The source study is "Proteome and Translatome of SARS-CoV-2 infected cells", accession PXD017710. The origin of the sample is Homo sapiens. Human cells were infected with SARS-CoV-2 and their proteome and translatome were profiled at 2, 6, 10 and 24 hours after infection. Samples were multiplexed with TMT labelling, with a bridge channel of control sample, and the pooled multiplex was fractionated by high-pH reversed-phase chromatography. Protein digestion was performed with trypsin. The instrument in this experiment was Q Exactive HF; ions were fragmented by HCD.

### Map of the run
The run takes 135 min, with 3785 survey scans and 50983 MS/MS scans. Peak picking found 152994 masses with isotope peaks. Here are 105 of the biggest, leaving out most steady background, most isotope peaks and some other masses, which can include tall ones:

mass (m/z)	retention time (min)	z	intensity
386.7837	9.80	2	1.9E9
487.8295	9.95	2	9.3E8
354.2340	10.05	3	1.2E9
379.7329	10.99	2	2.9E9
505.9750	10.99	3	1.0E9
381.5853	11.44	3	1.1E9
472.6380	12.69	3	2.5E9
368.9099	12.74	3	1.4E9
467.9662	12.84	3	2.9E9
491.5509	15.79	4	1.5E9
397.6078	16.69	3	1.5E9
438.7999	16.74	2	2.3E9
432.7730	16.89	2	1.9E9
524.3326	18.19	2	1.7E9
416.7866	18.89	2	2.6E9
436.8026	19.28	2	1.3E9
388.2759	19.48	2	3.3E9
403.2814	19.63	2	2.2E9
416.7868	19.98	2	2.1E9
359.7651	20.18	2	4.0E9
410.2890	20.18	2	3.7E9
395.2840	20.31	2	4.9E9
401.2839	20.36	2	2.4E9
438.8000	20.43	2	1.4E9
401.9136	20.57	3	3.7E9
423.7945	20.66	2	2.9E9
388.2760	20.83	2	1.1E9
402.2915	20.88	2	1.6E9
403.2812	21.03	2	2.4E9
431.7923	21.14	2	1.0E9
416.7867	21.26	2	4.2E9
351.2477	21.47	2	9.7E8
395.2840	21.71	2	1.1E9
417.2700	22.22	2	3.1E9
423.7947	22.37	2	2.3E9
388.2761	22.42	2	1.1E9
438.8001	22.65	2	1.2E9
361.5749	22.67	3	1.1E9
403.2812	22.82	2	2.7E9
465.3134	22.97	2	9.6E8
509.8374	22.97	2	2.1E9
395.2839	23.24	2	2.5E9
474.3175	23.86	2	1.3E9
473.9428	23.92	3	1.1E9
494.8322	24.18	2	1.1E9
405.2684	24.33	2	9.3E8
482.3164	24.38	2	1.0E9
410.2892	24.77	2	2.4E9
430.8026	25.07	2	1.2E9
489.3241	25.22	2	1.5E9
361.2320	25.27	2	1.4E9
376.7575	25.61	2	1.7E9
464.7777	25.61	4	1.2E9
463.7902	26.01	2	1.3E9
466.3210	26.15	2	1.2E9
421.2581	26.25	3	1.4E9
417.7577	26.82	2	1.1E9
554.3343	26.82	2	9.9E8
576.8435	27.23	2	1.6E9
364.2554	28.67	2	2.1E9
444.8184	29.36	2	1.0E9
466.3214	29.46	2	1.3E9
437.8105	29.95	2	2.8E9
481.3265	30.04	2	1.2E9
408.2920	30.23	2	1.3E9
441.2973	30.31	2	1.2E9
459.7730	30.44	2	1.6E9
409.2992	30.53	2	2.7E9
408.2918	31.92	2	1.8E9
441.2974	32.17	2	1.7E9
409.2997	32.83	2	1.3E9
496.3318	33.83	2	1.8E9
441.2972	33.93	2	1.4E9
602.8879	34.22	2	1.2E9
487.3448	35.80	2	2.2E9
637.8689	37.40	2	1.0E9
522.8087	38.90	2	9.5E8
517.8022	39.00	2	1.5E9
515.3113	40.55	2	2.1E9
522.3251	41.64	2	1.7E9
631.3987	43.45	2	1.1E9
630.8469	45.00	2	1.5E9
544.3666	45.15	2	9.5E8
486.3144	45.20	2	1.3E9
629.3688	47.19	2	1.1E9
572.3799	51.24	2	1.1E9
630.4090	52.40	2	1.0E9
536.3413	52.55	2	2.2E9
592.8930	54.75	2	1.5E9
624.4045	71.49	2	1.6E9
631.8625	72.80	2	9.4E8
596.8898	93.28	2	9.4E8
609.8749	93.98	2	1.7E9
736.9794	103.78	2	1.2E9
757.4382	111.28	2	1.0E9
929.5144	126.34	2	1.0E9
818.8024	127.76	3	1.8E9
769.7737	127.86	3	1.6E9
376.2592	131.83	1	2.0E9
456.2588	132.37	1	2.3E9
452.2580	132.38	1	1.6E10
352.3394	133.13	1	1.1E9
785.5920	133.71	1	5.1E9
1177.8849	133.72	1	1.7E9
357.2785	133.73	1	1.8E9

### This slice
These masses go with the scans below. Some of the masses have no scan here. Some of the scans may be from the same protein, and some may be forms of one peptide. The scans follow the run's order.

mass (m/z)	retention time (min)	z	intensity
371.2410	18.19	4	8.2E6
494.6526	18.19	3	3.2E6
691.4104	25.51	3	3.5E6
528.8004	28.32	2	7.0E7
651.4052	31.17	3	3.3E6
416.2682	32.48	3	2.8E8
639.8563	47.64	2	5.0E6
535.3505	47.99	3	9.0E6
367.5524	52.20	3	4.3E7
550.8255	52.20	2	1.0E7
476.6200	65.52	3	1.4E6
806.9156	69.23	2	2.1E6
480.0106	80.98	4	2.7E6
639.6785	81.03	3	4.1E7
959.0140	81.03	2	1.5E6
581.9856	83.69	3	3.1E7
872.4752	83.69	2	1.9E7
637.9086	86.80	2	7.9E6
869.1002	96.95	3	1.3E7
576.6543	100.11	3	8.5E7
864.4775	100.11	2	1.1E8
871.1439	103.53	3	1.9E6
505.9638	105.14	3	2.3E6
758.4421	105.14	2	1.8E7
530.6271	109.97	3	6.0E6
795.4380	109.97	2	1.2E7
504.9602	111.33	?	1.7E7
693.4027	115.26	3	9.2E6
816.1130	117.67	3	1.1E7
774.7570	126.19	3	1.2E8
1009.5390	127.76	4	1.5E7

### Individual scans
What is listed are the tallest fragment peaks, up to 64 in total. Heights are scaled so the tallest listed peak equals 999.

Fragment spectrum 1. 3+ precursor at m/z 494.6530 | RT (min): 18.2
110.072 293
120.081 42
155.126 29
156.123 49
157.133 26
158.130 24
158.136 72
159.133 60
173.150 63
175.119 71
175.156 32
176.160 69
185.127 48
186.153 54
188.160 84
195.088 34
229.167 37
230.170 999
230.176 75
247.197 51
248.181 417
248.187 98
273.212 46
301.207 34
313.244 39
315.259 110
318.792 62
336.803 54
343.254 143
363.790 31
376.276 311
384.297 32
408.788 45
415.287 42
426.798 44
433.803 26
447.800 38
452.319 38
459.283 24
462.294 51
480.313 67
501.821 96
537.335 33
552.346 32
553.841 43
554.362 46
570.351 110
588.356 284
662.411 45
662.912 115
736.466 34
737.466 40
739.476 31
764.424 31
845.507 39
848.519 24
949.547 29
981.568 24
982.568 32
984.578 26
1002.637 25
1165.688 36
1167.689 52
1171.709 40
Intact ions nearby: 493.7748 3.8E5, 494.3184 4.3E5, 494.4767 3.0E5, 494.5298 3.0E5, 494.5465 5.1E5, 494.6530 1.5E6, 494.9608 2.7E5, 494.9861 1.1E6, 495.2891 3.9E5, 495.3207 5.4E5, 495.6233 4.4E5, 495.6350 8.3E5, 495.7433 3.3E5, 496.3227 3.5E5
Fragment ions:
y1	376.276
y3	588.356
y5	1002.637
y5++	501.821
y6++	570.351
b1	343.254
b2	480.313
b3	537.335
b4++	447.800
b6++	553.841
a1	315.259
a2	452.319
internal-HGK[TMT6plex]	552.346
immonium H	110.072
tag ion	230.170
Leading candidate: [TMT6plex]-LHGK[TMT6plex]PDK[TMT6plex] (very high, 98%)

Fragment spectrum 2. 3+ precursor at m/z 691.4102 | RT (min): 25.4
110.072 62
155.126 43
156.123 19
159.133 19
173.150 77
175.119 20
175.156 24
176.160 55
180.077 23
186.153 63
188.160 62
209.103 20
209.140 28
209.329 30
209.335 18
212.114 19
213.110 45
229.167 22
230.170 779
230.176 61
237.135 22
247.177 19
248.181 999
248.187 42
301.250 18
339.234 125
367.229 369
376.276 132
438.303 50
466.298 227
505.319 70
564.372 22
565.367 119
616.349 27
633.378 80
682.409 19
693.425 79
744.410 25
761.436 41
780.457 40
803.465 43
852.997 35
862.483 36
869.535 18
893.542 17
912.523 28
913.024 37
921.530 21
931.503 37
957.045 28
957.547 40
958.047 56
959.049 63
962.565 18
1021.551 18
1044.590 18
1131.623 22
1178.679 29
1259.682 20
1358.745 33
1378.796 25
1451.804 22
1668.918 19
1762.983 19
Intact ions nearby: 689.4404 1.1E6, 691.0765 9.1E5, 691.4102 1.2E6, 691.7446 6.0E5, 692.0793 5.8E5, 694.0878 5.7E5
Fragment ions: no ion series assigned
Leading candidate: unassigned

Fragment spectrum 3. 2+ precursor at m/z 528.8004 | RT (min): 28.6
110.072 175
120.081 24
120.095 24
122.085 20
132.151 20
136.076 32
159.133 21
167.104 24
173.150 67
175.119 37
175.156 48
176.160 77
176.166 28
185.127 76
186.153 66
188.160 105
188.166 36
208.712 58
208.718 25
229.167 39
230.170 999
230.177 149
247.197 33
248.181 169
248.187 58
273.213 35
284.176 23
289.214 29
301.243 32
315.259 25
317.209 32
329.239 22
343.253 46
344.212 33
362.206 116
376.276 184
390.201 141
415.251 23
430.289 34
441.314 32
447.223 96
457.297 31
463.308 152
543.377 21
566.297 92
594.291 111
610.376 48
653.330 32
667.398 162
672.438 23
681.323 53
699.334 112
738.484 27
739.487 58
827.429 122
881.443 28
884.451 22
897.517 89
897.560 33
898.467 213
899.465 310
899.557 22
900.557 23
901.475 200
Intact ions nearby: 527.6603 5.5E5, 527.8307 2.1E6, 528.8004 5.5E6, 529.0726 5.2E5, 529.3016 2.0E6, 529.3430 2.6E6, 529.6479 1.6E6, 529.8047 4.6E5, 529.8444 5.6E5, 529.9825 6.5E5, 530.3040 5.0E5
Fragment ions:
y1	376.276
y2	463.308
y3	610.376
b4	447.223
b5	594.291
b6	681.323
a2	185.127
a5	566.297
a6	653.330
immonium F	120.081
tag ion	230.170
Leading candidate: [Acetyl]-GLSFFSK[TMT6plex] (very low, 25%) or another sequence or form (moderate, 75%)

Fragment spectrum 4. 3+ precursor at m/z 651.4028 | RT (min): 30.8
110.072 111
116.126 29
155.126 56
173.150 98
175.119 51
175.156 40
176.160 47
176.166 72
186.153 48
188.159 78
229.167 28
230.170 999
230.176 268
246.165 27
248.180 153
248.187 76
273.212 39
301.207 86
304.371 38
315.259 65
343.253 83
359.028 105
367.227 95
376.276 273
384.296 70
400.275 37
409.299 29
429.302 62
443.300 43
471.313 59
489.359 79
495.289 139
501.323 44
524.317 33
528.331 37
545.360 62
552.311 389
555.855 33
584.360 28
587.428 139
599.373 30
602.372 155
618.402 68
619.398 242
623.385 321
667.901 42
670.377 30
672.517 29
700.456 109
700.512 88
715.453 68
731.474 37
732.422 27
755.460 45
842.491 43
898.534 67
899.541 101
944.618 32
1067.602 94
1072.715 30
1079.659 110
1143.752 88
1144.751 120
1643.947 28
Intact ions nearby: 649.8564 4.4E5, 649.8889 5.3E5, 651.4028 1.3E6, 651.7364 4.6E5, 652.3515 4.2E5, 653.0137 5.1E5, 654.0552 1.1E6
Fragment ions:
y1	376.276
y2	489.359
y3	618.402
y4	755.460
y5	842.491
y7	1067.602
b1	343.253
b2	471.313
b3	528.331
b4++	443.300
b6++	555.855
b7++	599.373
b8++	667.901
b9++	732.422
a1	315.259
immonium H	110.072
tag ion	230.170
Leading candidate: [TMT6plex]-LQGK[TMT6plex]PQSHELK[TMT6plex] (very high, 99%)

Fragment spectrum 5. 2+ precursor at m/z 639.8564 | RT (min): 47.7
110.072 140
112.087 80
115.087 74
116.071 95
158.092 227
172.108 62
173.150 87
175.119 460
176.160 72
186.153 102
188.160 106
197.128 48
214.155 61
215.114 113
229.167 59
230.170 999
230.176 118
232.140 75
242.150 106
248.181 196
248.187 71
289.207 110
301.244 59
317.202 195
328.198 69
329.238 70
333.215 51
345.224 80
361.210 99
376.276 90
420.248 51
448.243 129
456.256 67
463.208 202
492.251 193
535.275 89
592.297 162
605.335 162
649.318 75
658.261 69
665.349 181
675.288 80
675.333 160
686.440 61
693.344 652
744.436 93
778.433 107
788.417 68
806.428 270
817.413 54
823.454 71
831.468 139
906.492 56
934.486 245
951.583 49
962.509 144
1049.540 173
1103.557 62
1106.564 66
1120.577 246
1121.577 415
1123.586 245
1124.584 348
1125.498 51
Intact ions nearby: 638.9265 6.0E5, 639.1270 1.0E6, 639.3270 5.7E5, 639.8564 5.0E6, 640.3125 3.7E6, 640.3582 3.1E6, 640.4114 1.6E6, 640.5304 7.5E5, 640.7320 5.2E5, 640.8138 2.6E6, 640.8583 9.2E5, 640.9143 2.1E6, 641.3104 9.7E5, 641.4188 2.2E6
Fragment ions:
y1	175.119
y2	232.140
y3	345.224
y7	744.436
y8	831.468
y9	962.509
b1	317.202
b2	448.243
b3	535.275
b4	592.297
b5	693.344
b6	806.428
b7	934.486
y1-NH3	158.092
y2-NH3	215.114
y3-NH3	328.198
y4-NH3	456.256
b5-H2O	675.333
b6-H2O	788.417
a1	289.207
a2	420.248
a5	665.349
a6	778.433
a7	906.492
immonium R-NH3	112.087
tag ion	230.170
Leading candidate: [TMT6plex]-SMSGTIQLGR (very high, 99%)
Probable co-eluting peptide: [TMT6plex]-MMIPDC[Carbamidomethyl]QR (2+), giving y3 463.208, b2 492.251, b3 605.335, y5 675.288, b5 817.413

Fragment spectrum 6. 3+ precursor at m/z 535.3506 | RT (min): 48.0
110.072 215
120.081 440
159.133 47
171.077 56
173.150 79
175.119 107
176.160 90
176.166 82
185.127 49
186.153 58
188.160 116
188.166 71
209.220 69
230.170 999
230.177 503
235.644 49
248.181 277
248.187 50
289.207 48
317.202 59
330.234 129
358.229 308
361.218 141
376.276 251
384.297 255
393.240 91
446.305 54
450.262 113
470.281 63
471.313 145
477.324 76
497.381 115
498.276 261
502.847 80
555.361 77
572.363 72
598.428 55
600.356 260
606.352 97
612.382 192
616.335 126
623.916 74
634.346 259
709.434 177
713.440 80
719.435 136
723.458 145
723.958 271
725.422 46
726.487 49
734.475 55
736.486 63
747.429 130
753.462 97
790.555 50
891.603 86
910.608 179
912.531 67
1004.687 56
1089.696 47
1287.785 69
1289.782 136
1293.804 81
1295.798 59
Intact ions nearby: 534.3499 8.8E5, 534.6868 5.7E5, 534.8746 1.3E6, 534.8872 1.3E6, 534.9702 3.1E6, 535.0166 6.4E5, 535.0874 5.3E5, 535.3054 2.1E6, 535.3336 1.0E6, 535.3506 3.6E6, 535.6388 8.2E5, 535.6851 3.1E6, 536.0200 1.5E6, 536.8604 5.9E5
Fragment ions:
y1	376.276
y3	790.555
y4	891.603
y4++	446.305
y5	1004.687
y5++	502.847
y7++	623.916
b1	358.229
b2	471.313
b3	600.356
b4	713.440
a1	330.234
a3	572.363
tag ion	230.170
Leading candidate: [TMT6plex]-QLEITGK[TMT6plex]K[TMT6plex] (very high, 99%)

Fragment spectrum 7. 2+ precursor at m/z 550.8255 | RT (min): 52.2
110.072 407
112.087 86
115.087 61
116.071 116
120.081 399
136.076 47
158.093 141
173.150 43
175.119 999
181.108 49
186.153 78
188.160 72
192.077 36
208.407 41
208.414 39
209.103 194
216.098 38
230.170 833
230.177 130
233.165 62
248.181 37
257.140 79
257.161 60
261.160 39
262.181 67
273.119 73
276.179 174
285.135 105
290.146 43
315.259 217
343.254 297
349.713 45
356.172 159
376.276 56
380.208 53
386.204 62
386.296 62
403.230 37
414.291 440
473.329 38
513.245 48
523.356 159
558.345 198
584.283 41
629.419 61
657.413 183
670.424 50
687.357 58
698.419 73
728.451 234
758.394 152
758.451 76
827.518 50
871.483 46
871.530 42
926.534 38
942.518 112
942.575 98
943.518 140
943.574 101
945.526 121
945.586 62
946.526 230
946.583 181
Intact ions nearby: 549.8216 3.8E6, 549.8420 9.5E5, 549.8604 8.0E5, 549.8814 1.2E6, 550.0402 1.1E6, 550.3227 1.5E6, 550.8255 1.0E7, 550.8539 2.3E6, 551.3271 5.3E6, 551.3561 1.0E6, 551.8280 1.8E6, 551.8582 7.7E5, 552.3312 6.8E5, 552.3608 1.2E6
Fragment ions:
y1	175.119
y2	290.146
y3	403.230
y5	687.357
y6	758.394
b1	343.254
b2	414.291
b4	698.419
b4++	349.713
b6	926.534
y1-NH3	158.093
y2-NH3	273.119
y3-NH3	386.204
a1	315.259
a2	386.296
a3	523.356
a4	670.424
internal-AH-CO	181.108
internal-AH	209.103
internal-FL-CO	233.165
internal-HF-CO	257.140
internal-FL	261.160
internal-HF	285.135
internal-AHF	356.172
internal-HFLD	513.245
immonium H	110.072
immonium R-NH3	112.087
immonium F	120.081
tag ion	230.170
Leading candidate: [TMT6plex]-IAHFLDR (high, 95%)
Probable co-eluting peptide: [TMT6plex]-LTNVAVVR (2+), giving b3 558.345, b4 657.413, b5 728.451, y7 758.451, b6 827.518

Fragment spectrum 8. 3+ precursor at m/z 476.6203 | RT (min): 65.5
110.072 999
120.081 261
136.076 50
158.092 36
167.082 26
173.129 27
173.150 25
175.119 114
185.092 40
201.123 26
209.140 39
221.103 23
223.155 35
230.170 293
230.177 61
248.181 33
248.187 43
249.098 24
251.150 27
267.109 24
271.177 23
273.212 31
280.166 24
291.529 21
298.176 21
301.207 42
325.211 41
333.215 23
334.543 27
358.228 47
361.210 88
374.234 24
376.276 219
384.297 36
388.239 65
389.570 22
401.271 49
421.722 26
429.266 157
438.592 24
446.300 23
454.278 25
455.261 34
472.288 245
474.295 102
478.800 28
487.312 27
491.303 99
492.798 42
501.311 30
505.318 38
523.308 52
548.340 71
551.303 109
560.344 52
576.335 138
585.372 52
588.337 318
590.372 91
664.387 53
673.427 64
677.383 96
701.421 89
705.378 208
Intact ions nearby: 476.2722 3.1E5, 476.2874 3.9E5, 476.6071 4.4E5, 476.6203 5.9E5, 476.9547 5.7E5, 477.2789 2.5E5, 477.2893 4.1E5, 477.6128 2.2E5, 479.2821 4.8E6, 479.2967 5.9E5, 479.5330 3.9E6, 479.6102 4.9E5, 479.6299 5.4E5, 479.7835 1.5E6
Fragment ions:
y1	376.276
y2	491.303
y3	590.372
b1	361.210
b2	474.295
b3	588.337
b4	701.421
a1	333.215
a2	446.300
a3	560.344
a4	673.427
immonium H	110.072
tag ion	230.170
Leading candidate: [TMT6plex]-MLNIHVDK[TMT6plex] (very high, 99%)
Probable co-eluting peptide: [TMT6plex]-AGAFEHLPSLR (3+), giving y1 175.119, b2 358.228, b3 429.266, y4 472.288, b4 576.335, y5 585.372, b5 705.378

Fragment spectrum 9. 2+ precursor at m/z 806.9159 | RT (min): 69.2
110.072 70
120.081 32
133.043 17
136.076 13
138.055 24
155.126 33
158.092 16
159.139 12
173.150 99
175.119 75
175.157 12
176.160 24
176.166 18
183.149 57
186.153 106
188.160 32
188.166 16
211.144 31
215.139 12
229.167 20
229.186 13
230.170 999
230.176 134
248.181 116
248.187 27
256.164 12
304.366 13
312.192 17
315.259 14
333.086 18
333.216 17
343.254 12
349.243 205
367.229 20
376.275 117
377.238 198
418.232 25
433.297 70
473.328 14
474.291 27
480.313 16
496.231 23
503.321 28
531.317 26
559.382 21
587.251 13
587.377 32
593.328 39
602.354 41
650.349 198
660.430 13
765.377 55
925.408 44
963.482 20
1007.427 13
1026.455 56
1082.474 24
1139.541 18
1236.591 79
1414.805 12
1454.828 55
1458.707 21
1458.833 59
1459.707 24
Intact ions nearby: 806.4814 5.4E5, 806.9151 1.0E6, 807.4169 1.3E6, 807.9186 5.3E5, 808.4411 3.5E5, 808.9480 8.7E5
Fragment ions:
y1	376.275
y2	433.297
y3	593.328
y4	650.349
y5	765.377
y6	925.408
y7	1026.455
y8	1139.541
y9	1236.591
b1	377.238
b2	474.291
b3	587.377
b6	963.482
a1	349.243
a3	559.382
internal-PLT	312.192
internal-C[Carbamidomethyl]DG	333.086
internal-PLTC[Carbamidomethyl]D	587.251
immonium F	120.081
immonium C(cam)	133.043
tag ion	230.170
Leading candidate: [TMT6plex]-FPLTC[Carbamidomethyl]DGC[Carbamidomethyl]GK[TMT6plex] (very high, 99%)

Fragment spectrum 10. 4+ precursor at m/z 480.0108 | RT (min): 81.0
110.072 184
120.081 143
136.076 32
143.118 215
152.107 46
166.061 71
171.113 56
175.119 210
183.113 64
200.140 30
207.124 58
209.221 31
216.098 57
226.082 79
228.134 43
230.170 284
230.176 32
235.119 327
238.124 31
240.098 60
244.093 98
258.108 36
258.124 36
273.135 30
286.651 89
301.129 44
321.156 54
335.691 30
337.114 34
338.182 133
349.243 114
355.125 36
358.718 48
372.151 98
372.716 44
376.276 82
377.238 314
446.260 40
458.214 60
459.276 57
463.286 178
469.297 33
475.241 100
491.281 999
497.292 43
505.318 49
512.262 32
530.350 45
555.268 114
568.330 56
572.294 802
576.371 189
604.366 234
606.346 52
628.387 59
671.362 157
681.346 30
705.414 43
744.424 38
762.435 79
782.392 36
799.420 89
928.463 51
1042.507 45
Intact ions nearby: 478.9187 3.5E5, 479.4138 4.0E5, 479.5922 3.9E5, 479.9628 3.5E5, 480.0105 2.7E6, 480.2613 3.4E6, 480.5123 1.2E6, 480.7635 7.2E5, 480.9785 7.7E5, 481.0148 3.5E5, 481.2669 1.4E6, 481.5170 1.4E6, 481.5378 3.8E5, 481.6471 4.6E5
Fragment ions:
y1	175.119
y2	338.182
y3	475.241
y3++	238.124
y4	572.294
y4++	286.651
y5	671.362
y6	799.420
y7	928.463
y8	1042.507
b1	377.238
b2	491.281
b3	604.366
b4	705.414
b5	762.435
y2-NH3	321.156
y3-NH3	458.214
y4-NH3	555.268
y6-NH3	782.392
b5-H2O	744.424
a1	349.243
a2	463.286
a3	576.371
internal-GL-CO	143.118
internal-GL	171.113
internal-NL-CO	200.140
internal-PH-CO	207.124
internal-NE-CO	216.098
internal-NE-H2O	226.082
internal-NL	228.134
internal-PH	235.119
internal-EQ-H2O	240.098
internal-NE	244.093
internal-EQ	258.108
internal-HY-CO	273.135
internal-HY	301.129
internal-NEQ	372.151
immonium H	110.072
immonium F	120.081
immonium Y	136.076
tag ion	230.170
Leading candidate: [TMT6plex]-FNLTGLNEQVPHYR (very high, 99%)

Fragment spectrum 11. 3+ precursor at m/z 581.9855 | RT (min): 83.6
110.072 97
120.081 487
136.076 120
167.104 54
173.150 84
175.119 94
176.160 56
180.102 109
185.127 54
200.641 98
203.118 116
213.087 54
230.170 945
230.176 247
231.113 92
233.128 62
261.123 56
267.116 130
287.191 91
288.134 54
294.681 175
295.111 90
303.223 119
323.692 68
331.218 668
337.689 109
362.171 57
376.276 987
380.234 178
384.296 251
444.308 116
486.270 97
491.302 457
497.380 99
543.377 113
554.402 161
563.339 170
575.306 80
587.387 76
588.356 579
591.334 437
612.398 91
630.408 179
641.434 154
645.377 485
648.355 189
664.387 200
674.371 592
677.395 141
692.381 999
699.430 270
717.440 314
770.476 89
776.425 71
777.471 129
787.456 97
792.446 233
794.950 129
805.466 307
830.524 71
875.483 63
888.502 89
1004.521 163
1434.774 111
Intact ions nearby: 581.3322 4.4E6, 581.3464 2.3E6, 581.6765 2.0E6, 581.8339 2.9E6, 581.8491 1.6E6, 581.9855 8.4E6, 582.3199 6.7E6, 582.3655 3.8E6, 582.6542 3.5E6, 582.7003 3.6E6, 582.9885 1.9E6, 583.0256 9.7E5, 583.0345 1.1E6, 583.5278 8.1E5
Fragment ions:
y1	376.276
y2	491.302
y3	588.356
y3++	294.681
y4	645.377
y5	792.446
b1	331.218
b3	591.334
b4	692.381
b5	805.466
y6-CH4SO	875.483
b4-H2O	674.371
b5-H2O	787.456
b6-CH4SO	888.502
a1	303.223
a3	563.339
a4	664.387
a5	777.471
internal-PD	213.087
internal-PY-CO	233.128
internal-PY	261.123
internal-M[Oxidation]F-CO	267.116
internal-M[Oxidation]F	295.111
internal-PYT	362.171
immonium F	120.081
immonium Y	136.076
tag ion	230.170
Leading candidate: [TMT6plex]-TPYTIM[Oxidation]FGPDK[TMT6plex] (very high, 99%)

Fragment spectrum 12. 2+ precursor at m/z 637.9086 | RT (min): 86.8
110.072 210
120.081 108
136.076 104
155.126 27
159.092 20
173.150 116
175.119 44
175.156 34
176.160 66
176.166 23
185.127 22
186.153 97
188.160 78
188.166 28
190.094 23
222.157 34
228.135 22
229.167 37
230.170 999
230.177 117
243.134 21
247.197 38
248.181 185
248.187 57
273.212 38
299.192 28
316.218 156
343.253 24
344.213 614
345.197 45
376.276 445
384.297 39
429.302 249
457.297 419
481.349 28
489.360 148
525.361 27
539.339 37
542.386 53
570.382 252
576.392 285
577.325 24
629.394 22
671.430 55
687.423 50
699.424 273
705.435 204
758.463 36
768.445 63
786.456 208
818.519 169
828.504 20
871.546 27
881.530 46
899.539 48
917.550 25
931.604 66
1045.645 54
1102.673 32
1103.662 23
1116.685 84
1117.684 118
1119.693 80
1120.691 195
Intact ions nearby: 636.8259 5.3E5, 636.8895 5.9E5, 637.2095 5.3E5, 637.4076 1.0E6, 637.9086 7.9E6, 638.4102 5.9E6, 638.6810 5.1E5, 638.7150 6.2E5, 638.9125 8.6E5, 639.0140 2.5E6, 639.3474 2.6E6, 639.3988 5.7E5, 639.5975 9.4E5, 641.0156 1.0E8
Fragment ions:
y1	376.276
y2	489.360
y3	576.392
y4	705.435
y5	818.519
y6	931.604
b1	344.213
b2	457.297
b3	570.382
b4	699.424
b5	786.456
b6	899.539
y4-H2O	687.423
b5-H2O	768.445
b6-H2O	881.530
a1	316.218
a2	429.302
a3	542.386
a4	671.430
a5	758.463
a6	871.546
parent-NH3++	629.394
internal-LE	243.134
tag ion	230.170
Leading candidate: [TMT6plex]-NLLESLK[TMT6plex] (very high, 99%)

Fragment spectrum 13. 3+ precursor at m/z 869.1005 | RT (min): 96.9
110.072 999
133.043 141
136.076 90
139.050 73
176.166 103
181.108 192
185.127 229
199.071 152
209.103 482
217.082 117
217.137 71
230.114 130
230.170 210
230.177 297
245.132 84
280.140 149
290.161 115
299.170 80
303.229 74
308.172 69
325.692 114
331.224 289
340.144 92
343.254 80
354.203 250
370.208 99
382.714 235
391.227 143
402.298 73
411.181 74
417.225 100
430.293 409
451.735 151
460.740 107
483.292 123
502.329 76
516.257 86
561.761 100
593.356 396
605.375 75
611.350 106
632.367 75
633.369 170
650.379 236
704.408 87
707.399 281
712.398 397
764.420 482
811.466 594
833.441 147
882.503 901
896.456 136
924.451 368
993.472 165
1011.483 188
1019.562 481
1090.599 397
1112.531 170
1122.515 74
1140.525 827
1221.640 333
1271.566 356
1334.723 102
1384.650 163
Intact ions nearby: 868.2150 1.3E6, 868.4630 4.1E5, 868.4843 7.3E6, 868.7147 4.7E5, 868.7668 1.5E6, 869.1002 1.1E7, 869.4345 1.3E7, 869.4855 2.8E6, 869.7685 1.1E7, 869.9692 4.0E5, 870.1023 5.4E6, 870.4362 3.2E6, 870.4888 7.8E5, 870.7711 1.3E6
Fragment ions: no ion series assigned
Leading candidate: unidentified

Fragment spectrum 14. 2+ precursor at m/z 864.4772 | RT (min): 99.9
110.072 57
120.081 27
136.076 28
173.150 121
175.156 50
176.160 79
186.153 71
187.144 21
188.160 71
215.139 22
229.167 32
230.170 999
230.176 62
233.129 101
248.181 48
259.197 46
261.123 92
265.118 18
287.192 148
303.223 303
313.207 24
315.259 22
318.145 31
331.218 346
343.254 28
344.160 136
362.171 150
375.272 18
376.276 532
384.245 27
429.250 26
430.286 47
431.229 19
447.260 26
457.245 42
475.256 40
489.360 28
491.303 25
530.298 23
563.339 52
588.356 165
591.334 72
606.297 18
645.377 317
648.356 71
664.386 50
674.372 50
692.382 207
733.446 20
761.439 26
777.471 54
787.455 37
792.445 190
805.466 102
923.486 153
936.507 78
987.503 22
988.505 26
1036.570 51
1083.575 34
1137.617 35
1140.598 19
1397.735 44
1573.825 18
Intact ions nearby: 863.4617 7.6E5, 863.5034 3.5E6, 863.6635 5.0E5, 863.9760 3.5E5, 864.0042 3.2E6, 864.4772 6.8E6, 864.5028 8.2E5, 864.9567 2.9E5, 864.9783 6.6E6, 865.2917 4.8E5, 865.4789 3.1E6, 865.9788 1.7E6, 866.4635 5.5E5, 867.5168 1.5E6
Against scan 11, the neutral mass is about 15.99 Da lighter. Recurring here: that scan's b3, b4, b5, y1, y2, y3, y4 and y5.
Fragment ions:
y1	376.276
y2	491.303
y3	588.356
y4	645.377
y5	792.445
y6	923.486
y7	1036.570
y8	1137.617
y10	1397.735
b1	331.218
b3	591.334
b4	692.382
b5	805.466
b6	936.507
b7	1083.575
b8	1140.598
b4-H2O	674.372
b5-H2O	787.455
a1	303.223
a3	563.339
a4	664.386
a5	777.471
internal-TI-CO	187.144
internal-TI	215.139
internal-PY-CO	233.129
internal-PY	261.123
internal-YT	265.118
internal-PYT-H2O	344.160
internal-PYT	362.171
internal-PYTI	475.256
internal-PYTIM	606.297
immonium F	120.081
immonium Y	136.076
tag ion	230.170
Leading candidate: [TMT6plex]-TPYTIMFGPDK[TMT6plex] (very high, 99%)

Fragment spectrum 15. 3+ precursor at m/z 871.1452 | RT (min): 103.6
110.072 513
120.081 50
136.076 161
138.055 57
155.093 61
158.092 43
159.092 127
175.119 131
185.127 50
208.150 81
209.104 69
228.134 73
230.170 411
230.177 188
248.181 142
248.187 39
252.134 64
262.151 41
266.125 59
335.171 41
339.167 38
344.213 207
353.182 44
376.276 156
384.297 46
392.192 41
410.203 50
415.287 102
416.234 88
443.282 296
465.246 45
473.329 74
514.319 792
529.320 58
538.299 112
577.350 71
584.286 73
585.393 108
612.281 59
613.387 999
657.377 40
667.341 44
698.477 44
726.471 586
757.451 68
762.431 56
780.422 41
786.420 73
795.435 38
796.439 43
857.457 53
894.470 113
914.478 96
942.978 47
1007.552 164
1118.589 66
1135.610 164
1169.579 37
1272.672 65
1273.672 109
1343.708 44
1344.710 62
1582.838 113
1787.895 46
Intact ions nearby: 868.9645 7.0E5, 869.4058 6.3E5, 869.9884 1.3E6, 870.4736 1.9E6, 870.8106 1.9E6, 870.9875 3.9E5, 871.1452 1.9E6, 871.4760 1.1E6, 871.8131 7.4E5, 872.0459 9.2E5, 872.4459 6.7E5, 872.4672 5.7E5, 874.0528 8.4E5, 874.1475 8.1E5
Fragment ions:
y1	175.119
y2	262.151
y4	538.299
y5	667.341
y6	780.422
y7	894.470
y8	1007.552
y9	1135.610
y10	1272.672
y11	1343.708
b1	344.213
b2	443.282
b3	514.319
b4	613.387
b5	726.471
y1-NH3	158.092
y9-NH3	1118.589
a2	415.287
a4	585.393
a5	698.477
internal-AH	209.104
internal-IN	228.134
internal-PPG	252.134
internal-HQ	266.125
internal-PPGT	353.182
internal-PPGTG	410.203
immonium H	110.072
immonium Y	136.076
tag ion	230.170
y10 13C	1273.672
y11 13C	1344.710
Leading candidate: [TMT6plex]-NVAVIPPGTGMAHQINLEYLSR as its M+2 isotope (very high, 99%)

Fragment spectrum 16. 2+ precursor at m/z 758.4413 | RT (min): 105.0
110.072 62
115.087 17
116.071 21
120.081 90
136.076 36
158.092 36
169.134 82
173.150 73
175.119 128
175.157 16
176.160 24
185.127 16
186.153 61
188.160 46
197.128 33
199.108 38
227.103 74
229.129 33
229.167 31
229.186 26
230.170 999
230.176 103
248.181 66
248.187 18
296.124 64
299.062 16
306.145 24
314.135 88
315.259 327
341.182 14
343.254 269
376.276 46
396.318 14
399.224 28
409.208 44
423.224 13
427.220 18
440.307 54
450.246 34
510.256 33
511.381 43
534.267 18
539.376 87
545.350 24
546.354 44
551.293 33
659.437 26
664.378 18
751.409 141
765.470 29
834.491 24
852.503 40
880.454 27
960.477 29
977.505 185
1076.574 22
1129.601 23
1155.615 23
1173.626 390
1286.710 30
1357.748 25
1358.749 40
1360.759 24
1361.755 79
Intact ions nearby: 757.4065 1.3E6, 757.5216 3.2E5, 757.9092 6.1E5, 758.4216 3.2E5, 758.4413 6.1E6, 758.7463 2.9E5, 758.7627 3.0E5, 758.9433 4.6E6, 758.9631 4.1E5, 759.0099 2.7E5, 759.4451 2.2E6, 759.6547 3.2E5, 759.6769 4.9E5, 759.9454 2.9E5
Fragment ions:
y1	175.119
y4	450.246
y5	551.293
y6	664.378
y7	751.409
y8	880.454
y9	977.505
y10	1076.574
y11	1173.626
b1	343.254
b2	440.307
b3	539.376
b5	765.470
b6	852.503
y1-NH3	158.092
y2-NH3	229.129
y5-NH3	534.267
y9-NH3	960.477
y11-H2O	1155.615
b6-H2O	834.491
a1	315.259
a3	511.381
internal-PV-CO	169.134
internal-PV	197.128
internal-PE-CO	199.108
internal-PE	227.103
internal-PES-H2O	296.124
internal-TGF	306.145
internal-PES	314.135
internal-PVPE	423.224
internal-PESI	427.220
internal-PVPES	510.256
immonium F	120.081
tag ion	230.170
Leading candidate: [TMT6plex]-LPVPESITGFAR (very high, 99%)

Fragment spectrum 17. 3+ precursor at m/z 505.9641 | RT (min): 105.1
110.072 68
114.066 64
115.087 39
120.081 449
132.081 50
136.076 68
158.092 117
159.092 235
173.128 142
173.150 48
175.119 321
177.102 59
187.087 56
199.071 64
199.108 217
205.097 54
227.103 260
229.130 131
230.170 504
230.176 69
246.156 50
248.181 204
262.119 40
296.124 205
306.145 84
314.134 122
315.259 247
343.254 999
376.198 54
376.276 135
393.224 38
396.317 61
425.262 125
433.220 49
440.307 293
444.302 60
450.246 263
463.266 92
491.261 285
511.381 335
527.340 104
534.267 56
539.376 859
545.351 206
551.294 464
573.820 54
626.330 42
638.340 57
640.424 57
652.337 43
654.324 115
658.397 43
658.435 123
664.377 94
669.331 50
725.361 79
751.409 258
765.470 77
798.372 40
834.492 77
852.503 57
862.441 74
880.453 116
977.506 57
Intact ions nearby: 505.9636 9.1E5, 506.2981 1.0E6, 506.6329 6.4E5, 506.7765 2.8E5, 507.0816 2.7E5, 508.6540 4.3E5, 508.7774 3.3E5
The same neutral mass as scan 16, at another charge and at about the same time. Recurring here: that scan's b6, y1, y4, y5, y6, y7, y8 and y9.
Fragment ions:
y1	175.119
y2	246.156
y3	393.224
y4	450.246
y5	551.294
y6	664.377
y7	751.409
y8	880.453
y9	977.506
b1	343.254
b2	440.307
b3	539.376
b5	765.470
b6	852.503
y1-NH3	158.092
y2-NH3	229.130
y3-NH3	376.198
y4-NH3	433.220
y5-NH3	534.267
y8-H2O	862.441
b6-H2O	834.492
a1	315.259
a3	511.381
internal-GF-CO	177.102
internal-PE-CO	199.108
internal-GF	205.097
internal-PE	227.103
internal-PES-H2O	296.124
internal-TGF	306.145
internal-PES	314.134
immonium F	120.081
tag ion	230.170
Leading candidate: [TMT6plex]-LPVPESITGFAR (very high, 99%)

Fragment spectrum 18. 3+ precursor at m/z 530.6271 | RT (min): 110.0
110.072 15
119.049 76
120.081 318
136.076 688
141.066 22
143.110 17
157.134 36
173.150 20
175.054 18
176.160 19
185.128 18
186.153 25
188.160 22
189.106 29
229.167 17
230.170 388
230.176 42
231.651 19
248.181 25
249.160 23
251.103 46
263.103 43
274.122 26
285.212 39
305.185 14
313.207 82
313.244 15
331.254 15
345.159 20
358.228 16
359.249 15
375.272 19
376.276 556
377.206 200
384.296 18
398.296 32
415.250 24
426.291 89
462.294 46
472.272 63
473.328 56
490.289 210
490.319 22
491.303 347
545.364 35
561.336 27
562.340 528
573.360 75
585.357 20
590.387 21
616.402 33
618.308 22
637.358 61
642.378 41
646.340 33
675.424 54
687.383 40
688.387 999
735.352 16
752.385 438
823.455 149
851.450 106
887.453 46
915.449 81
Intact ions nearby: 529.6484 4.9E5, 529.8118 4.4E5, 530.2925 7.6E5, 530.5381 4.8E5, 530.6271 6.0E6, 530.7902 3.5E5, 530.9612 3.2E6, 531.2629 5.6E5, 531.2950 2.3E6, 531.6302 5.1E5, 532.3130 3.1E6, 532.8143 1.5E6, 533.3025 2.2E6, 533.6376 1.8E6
Fragment ions:
y1	376.276
y2	491.303
y3	562.340
y4	675.424
b1	377.206
b2	490.289
b3	637.358
b4	752.385
b5	915.449
y1-NH3	359.249
b2-CH4SO	426.291
b3-CH4SO	573.360
b4-CH4SO	688.387
b5-CH4SO	851.450
a2	462.294
a5	887.453
internal-LA-CO	157.134
internal-LA	185.128
internal-FD	263.103
immonium F	120.081
immonium Y	136.076
tag ion	230.170
Leading candidate: [TMT6plex]-M[Oxidation]LFDYLADK[TMT6plex] (very high, 99%)

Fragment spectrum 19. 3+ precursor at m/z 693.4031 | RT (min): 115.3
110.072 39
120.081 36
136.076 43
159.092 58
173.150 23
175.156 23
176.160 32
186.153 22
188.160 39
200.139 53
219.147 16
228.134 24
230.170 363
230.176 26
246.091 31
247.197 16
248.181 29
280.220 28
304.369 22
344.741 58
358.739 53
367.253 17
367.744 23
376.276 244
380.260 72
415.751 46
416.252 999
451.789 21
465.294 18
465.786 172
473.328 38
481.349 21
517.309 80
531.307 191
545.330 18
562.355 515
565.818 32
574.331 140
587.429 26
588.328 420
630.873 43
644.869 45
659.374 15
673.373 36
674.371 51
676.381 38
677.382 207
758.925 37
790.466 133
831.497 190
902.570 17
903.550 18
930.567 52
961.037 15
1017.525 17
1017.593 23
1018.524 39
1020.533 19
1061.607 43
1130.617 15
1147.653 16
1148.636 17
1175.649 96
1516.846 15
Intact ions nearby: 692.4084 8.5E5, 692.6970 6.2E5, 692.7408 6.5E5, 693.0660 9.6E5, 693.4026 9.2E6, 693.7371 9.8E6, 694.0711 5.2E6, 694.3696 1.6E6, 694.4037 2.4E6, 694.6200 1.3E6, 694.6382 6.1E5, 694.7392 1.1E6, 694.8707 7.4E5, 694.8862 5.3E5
Fragment ions:
y1	376.276
y2	562.355
y3	677.382
y4	790.466
y5	903.550
y6	1017.593
y7	1148.636
b1	587.429
b2++	358.739
b3	831.497
b3++	416.252
b4	930.567
b4++	465.786
b5	1061.607
b5++	531.307
b6	1175.649
b6++	588.328
b7++	644.869
b9	1516.846
b9++	758.925
y2-NH3	545.330
y3-H2O	659.374
y7-H2O	1130.617
y7-H2O++	565.818
a4	902.570
a6	1147.653
internal-NI-CO	200.139
internal-NI	228.134
internal-MN	246.091
immonium W	159.092
tag ion	230.170
Leading candidate: [TMT6plex]-K[TMT6plex]EDVMNILDWK[TMT6plex] (very high, 99%)

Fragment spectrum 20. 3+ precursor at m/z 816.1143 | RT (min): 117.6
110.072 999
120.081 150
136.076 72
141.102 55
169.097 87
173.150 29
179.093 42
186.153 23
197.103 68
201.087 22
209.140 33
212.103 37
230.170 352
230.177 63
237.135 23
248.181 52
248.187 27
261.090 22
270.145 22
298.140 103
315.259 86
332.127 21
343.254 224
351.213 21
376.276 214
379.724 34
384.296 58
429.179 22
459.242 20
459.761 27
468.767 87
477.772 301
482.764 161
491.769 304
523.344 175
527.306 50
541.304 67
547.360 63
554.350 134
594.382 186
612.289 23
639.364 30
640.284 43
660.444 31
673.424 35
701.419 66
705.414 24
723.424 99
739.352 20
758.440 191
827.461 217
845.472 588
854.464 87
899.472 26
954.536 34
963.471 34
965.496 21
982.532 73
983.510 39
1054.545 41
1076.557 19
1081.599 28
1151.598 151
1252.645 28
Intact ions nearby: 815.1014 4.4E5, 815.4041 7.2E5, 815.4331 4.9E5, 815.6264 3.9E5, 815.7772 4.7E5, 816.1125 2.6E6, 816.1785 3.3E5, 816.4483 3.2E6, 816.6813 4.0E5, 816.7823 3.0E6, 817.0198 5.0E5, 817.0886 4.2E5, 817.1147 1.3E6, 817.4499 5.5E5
Fragment ions:
y1	376.276
y2	523.344
y3	594.382
y4	723.424
y5	854.464
y6	983.510
y7	1054.545
y8	1151.598
y9	1252.645
b1	343.254
b3	554.350
b4	701.419
b5	758.440
b6	845.472
b7	982.532
b7++	491.769
b8	1081.599
b8++	541.304
y4-H2O	705.414
b6-H2O	827.461
b7-NH3	965.496
b7-H2O++	482.764
b10-H2O++	639.364
a1	315.259
a4	673.424
a7	954.536
internal-PA-CO	141.102
internal-PA	169.097
internal-AE	201.087
internal-HV-CO	209.140
internal-PN	212.103
internal-HV	237.135
internal-EM	261.090
internal-TPA	270.145
internal-PAE	298.140
internal-AEM	332.127
internal-PAEM	429.179
internal-PNFGSH	640.284
immonium H	110.072
immonium F	120.081
tag ion	230.170
Leading candidate: [TMT6plex]-LPNFGSHVLTPAEMEAFK[TMT6plex] (very high, 99%)

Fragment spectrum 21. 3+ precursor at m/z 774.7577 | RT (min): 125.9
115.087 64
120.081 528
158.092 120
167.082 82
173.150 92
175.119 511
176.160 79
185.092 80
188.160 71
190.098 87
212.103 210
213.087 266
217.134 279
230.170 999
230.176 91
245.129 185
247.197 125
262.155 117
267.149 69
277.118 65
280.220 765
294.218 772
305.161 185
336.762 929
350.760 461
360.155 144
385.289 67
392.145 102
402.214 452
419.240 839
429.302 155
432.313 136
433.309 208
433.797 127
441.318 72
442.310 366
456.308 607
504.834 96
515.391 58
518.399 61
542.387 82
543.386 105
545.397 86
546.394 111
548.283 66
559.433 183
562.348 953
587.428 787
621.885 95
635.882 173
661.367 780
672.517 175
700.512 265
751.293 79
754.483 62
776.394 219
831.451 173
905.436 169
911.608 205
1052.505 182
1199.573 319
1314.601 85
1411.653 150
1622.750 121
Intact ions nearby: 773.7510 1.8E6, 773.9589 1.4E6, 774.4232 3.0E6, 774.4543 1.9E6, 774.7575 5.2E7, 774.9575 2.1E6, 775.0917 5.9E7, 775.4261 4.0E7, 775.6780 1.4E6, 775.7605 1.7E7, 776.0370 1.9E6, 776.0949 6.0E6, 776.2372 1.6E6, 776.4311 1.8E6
Fragment ions:
y1	175.119
y3	419.240
y4	548.283
y5	661.367
y6	776.394
y7	905.436
y8	1052.505
y9	1199.573
y10	1314.601
y11	1411.653
y13	1622.750
b1	587.428
b1++	294.218
b2	700.512
b2++	350.760
b4	911.608
b4++	456.308
b5++	504.834
b6++	562.348
b7++	635.882
b10++	831.451
y1-NH3	158.092
y2-NH3	305.161
y3-NH3	402.214
a1	559.433
a2	672.517
internal-PD-CO	185.092
internal-PN	212.103
internal-PD	213.087
internal-PF-CO	217.134
internal-PF	245.129
internal-FE	277.118
internal-PDF	360.155
internal-FED	392.145
internal-PDFFED	751.293
immonium F	120.081
tag ion	230.170
Leading candidate: [TMT6plex]-K[TMT6plex]IPNPDFFEDLEPFR (very high, 99%)

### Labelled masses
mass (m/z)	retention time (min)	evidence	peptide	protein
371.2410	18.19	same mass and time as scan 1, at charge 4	[TMT6plex]-LHGK[TMT6plex]PDK[TMT6plex]	GAPVD1
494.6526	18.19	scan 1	[TMT6plex]-LHGK[TMT6plex]PDK[TMT6plex]	GAPVD1
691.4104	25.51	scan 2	unassigned	-
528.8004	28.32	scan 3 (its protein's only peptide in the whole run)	[Acetyl]-GLSFFSK[TMT6plex] (only a guess)	PPP2R2C, if the peptide is right (rests on one peptide)
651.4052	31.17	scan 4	[TMT6plex]-LQGK[TMT6plex]PQSHELK[TMT6plex]	NUDCD3
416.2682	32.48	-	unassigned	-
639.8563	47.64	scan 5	[TMT6plex]-SMSGTIQLGR	BNIP1
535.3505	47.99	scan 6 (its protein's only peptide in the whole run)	[TMT6plex]-QLEITGK[TMT6plex]K[TMT6plex]	STX3 (rests on one peptide)
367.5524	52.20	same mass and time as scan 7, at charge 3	[TMT6plex]-IAHFLDR	EIF3E
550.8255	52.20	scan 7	[TMT6plex]-IAHFLDR	EIF3E
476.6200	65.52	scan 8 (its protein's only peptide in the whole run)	[TMT6plex]-MLNIHVDK[TMT6plex]	WDR47 (rests on one peptide)
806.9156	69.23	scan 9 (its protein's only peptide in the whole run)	[TMT6plex]-FPLTC[Carbamidomethyl]DGC[Carbamidomethyl]GK[TMT6plex]	TRAF2 (rests on one peptide)
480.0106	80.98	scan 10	[TMT6plex]-FNLTGLNEQVPHYR	CSNK2B
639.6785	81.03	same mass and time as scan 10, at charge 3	[TMT6plex]-FNLTGLNEQVPHYR	CSNK2B
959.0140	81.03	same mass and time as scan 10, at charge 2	[TMT6plex]-FNLTGLNEQVPHYR	CSNK2B
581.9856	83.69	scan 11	[TMT6plex]-TPYTIM[Oxidation]FGPDK[TMT6plex]	CANX
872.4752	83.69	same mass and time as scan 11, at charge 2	[TMT6plex]-TPYTIM[Oxidation]FGPDK[TMT6plex]	CANX
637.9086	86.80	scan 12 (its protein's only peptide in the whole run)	[TMT6plex]-NLLESLK[TMT6plex]	MTPAP (rests on one peptide)
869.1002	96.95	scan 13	unassigned	-
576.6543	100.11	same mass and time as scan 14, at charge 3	[TMT6plex]-TPYTIMFGPDK[TMT6plex]	CANX
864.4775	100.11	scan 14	[TMT6plex]-TPYTIMFGPDK[TMT6plex]	CANX
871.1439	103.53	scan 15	[TMT6plex]-NVAVIPPGTGMAHQINLEYLSR as its M+2 isotope	IREB2
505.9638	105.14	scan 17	[TMT6plex]-LPVPESITGFAR	CISD2
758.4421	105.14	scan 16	[TMT6plex]-LPVPESITGFAR	CISD2
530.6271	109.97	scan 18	[TMT6plex]-M[Oxidation]LFDYLADK[TMT6plex]	EIF3E
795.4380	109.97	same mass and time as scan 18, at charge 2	[TMT6plex]-M[Oxidation]LFDYLADK[TMT6plex]	EIF3E
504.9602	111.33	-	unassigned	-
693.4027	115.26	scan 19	[TMT6plex]-K[TMT6plex]EDVMNILDWK[TMT6plex]	IREB2
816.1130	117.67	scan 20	[TMT6plex]-LPNFGSHVLTPAEMEAFK[TMT6plex]	GAPVD1
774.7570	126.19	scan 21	[TMT6plex]-K[TMT6plex]IPNPDFFEDLEPFR	CANX
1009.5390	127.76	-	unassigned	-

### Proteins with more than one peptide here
- Scans 1 and 20: 2 peptides of GTPase-activating protein and VPS9 domain-containing protein 1 (GAPVD1, Q14C86). These scans cover residues 555-561 and 871-888 of its 1478 residues.
- Scans 7 and 18: 2 peptides of Eukaryotic translation initiation factor 3 subunit E (EIF3E, P60228). These scans cover residues 10-16 and 112-120 of its 445 residues.
- Scans 11, 14 and 21: 2 peptides of Calnexin (CANX, P27824). These scans cover residues 183-193 and 401-415 of its 592 residues.
- Scans 15 and 19: 2 peptides of Iron-responsive element-binding protein 2 (IREB2, P48200). These scans cover residues 60-70 and 241-262 of its 963 residues.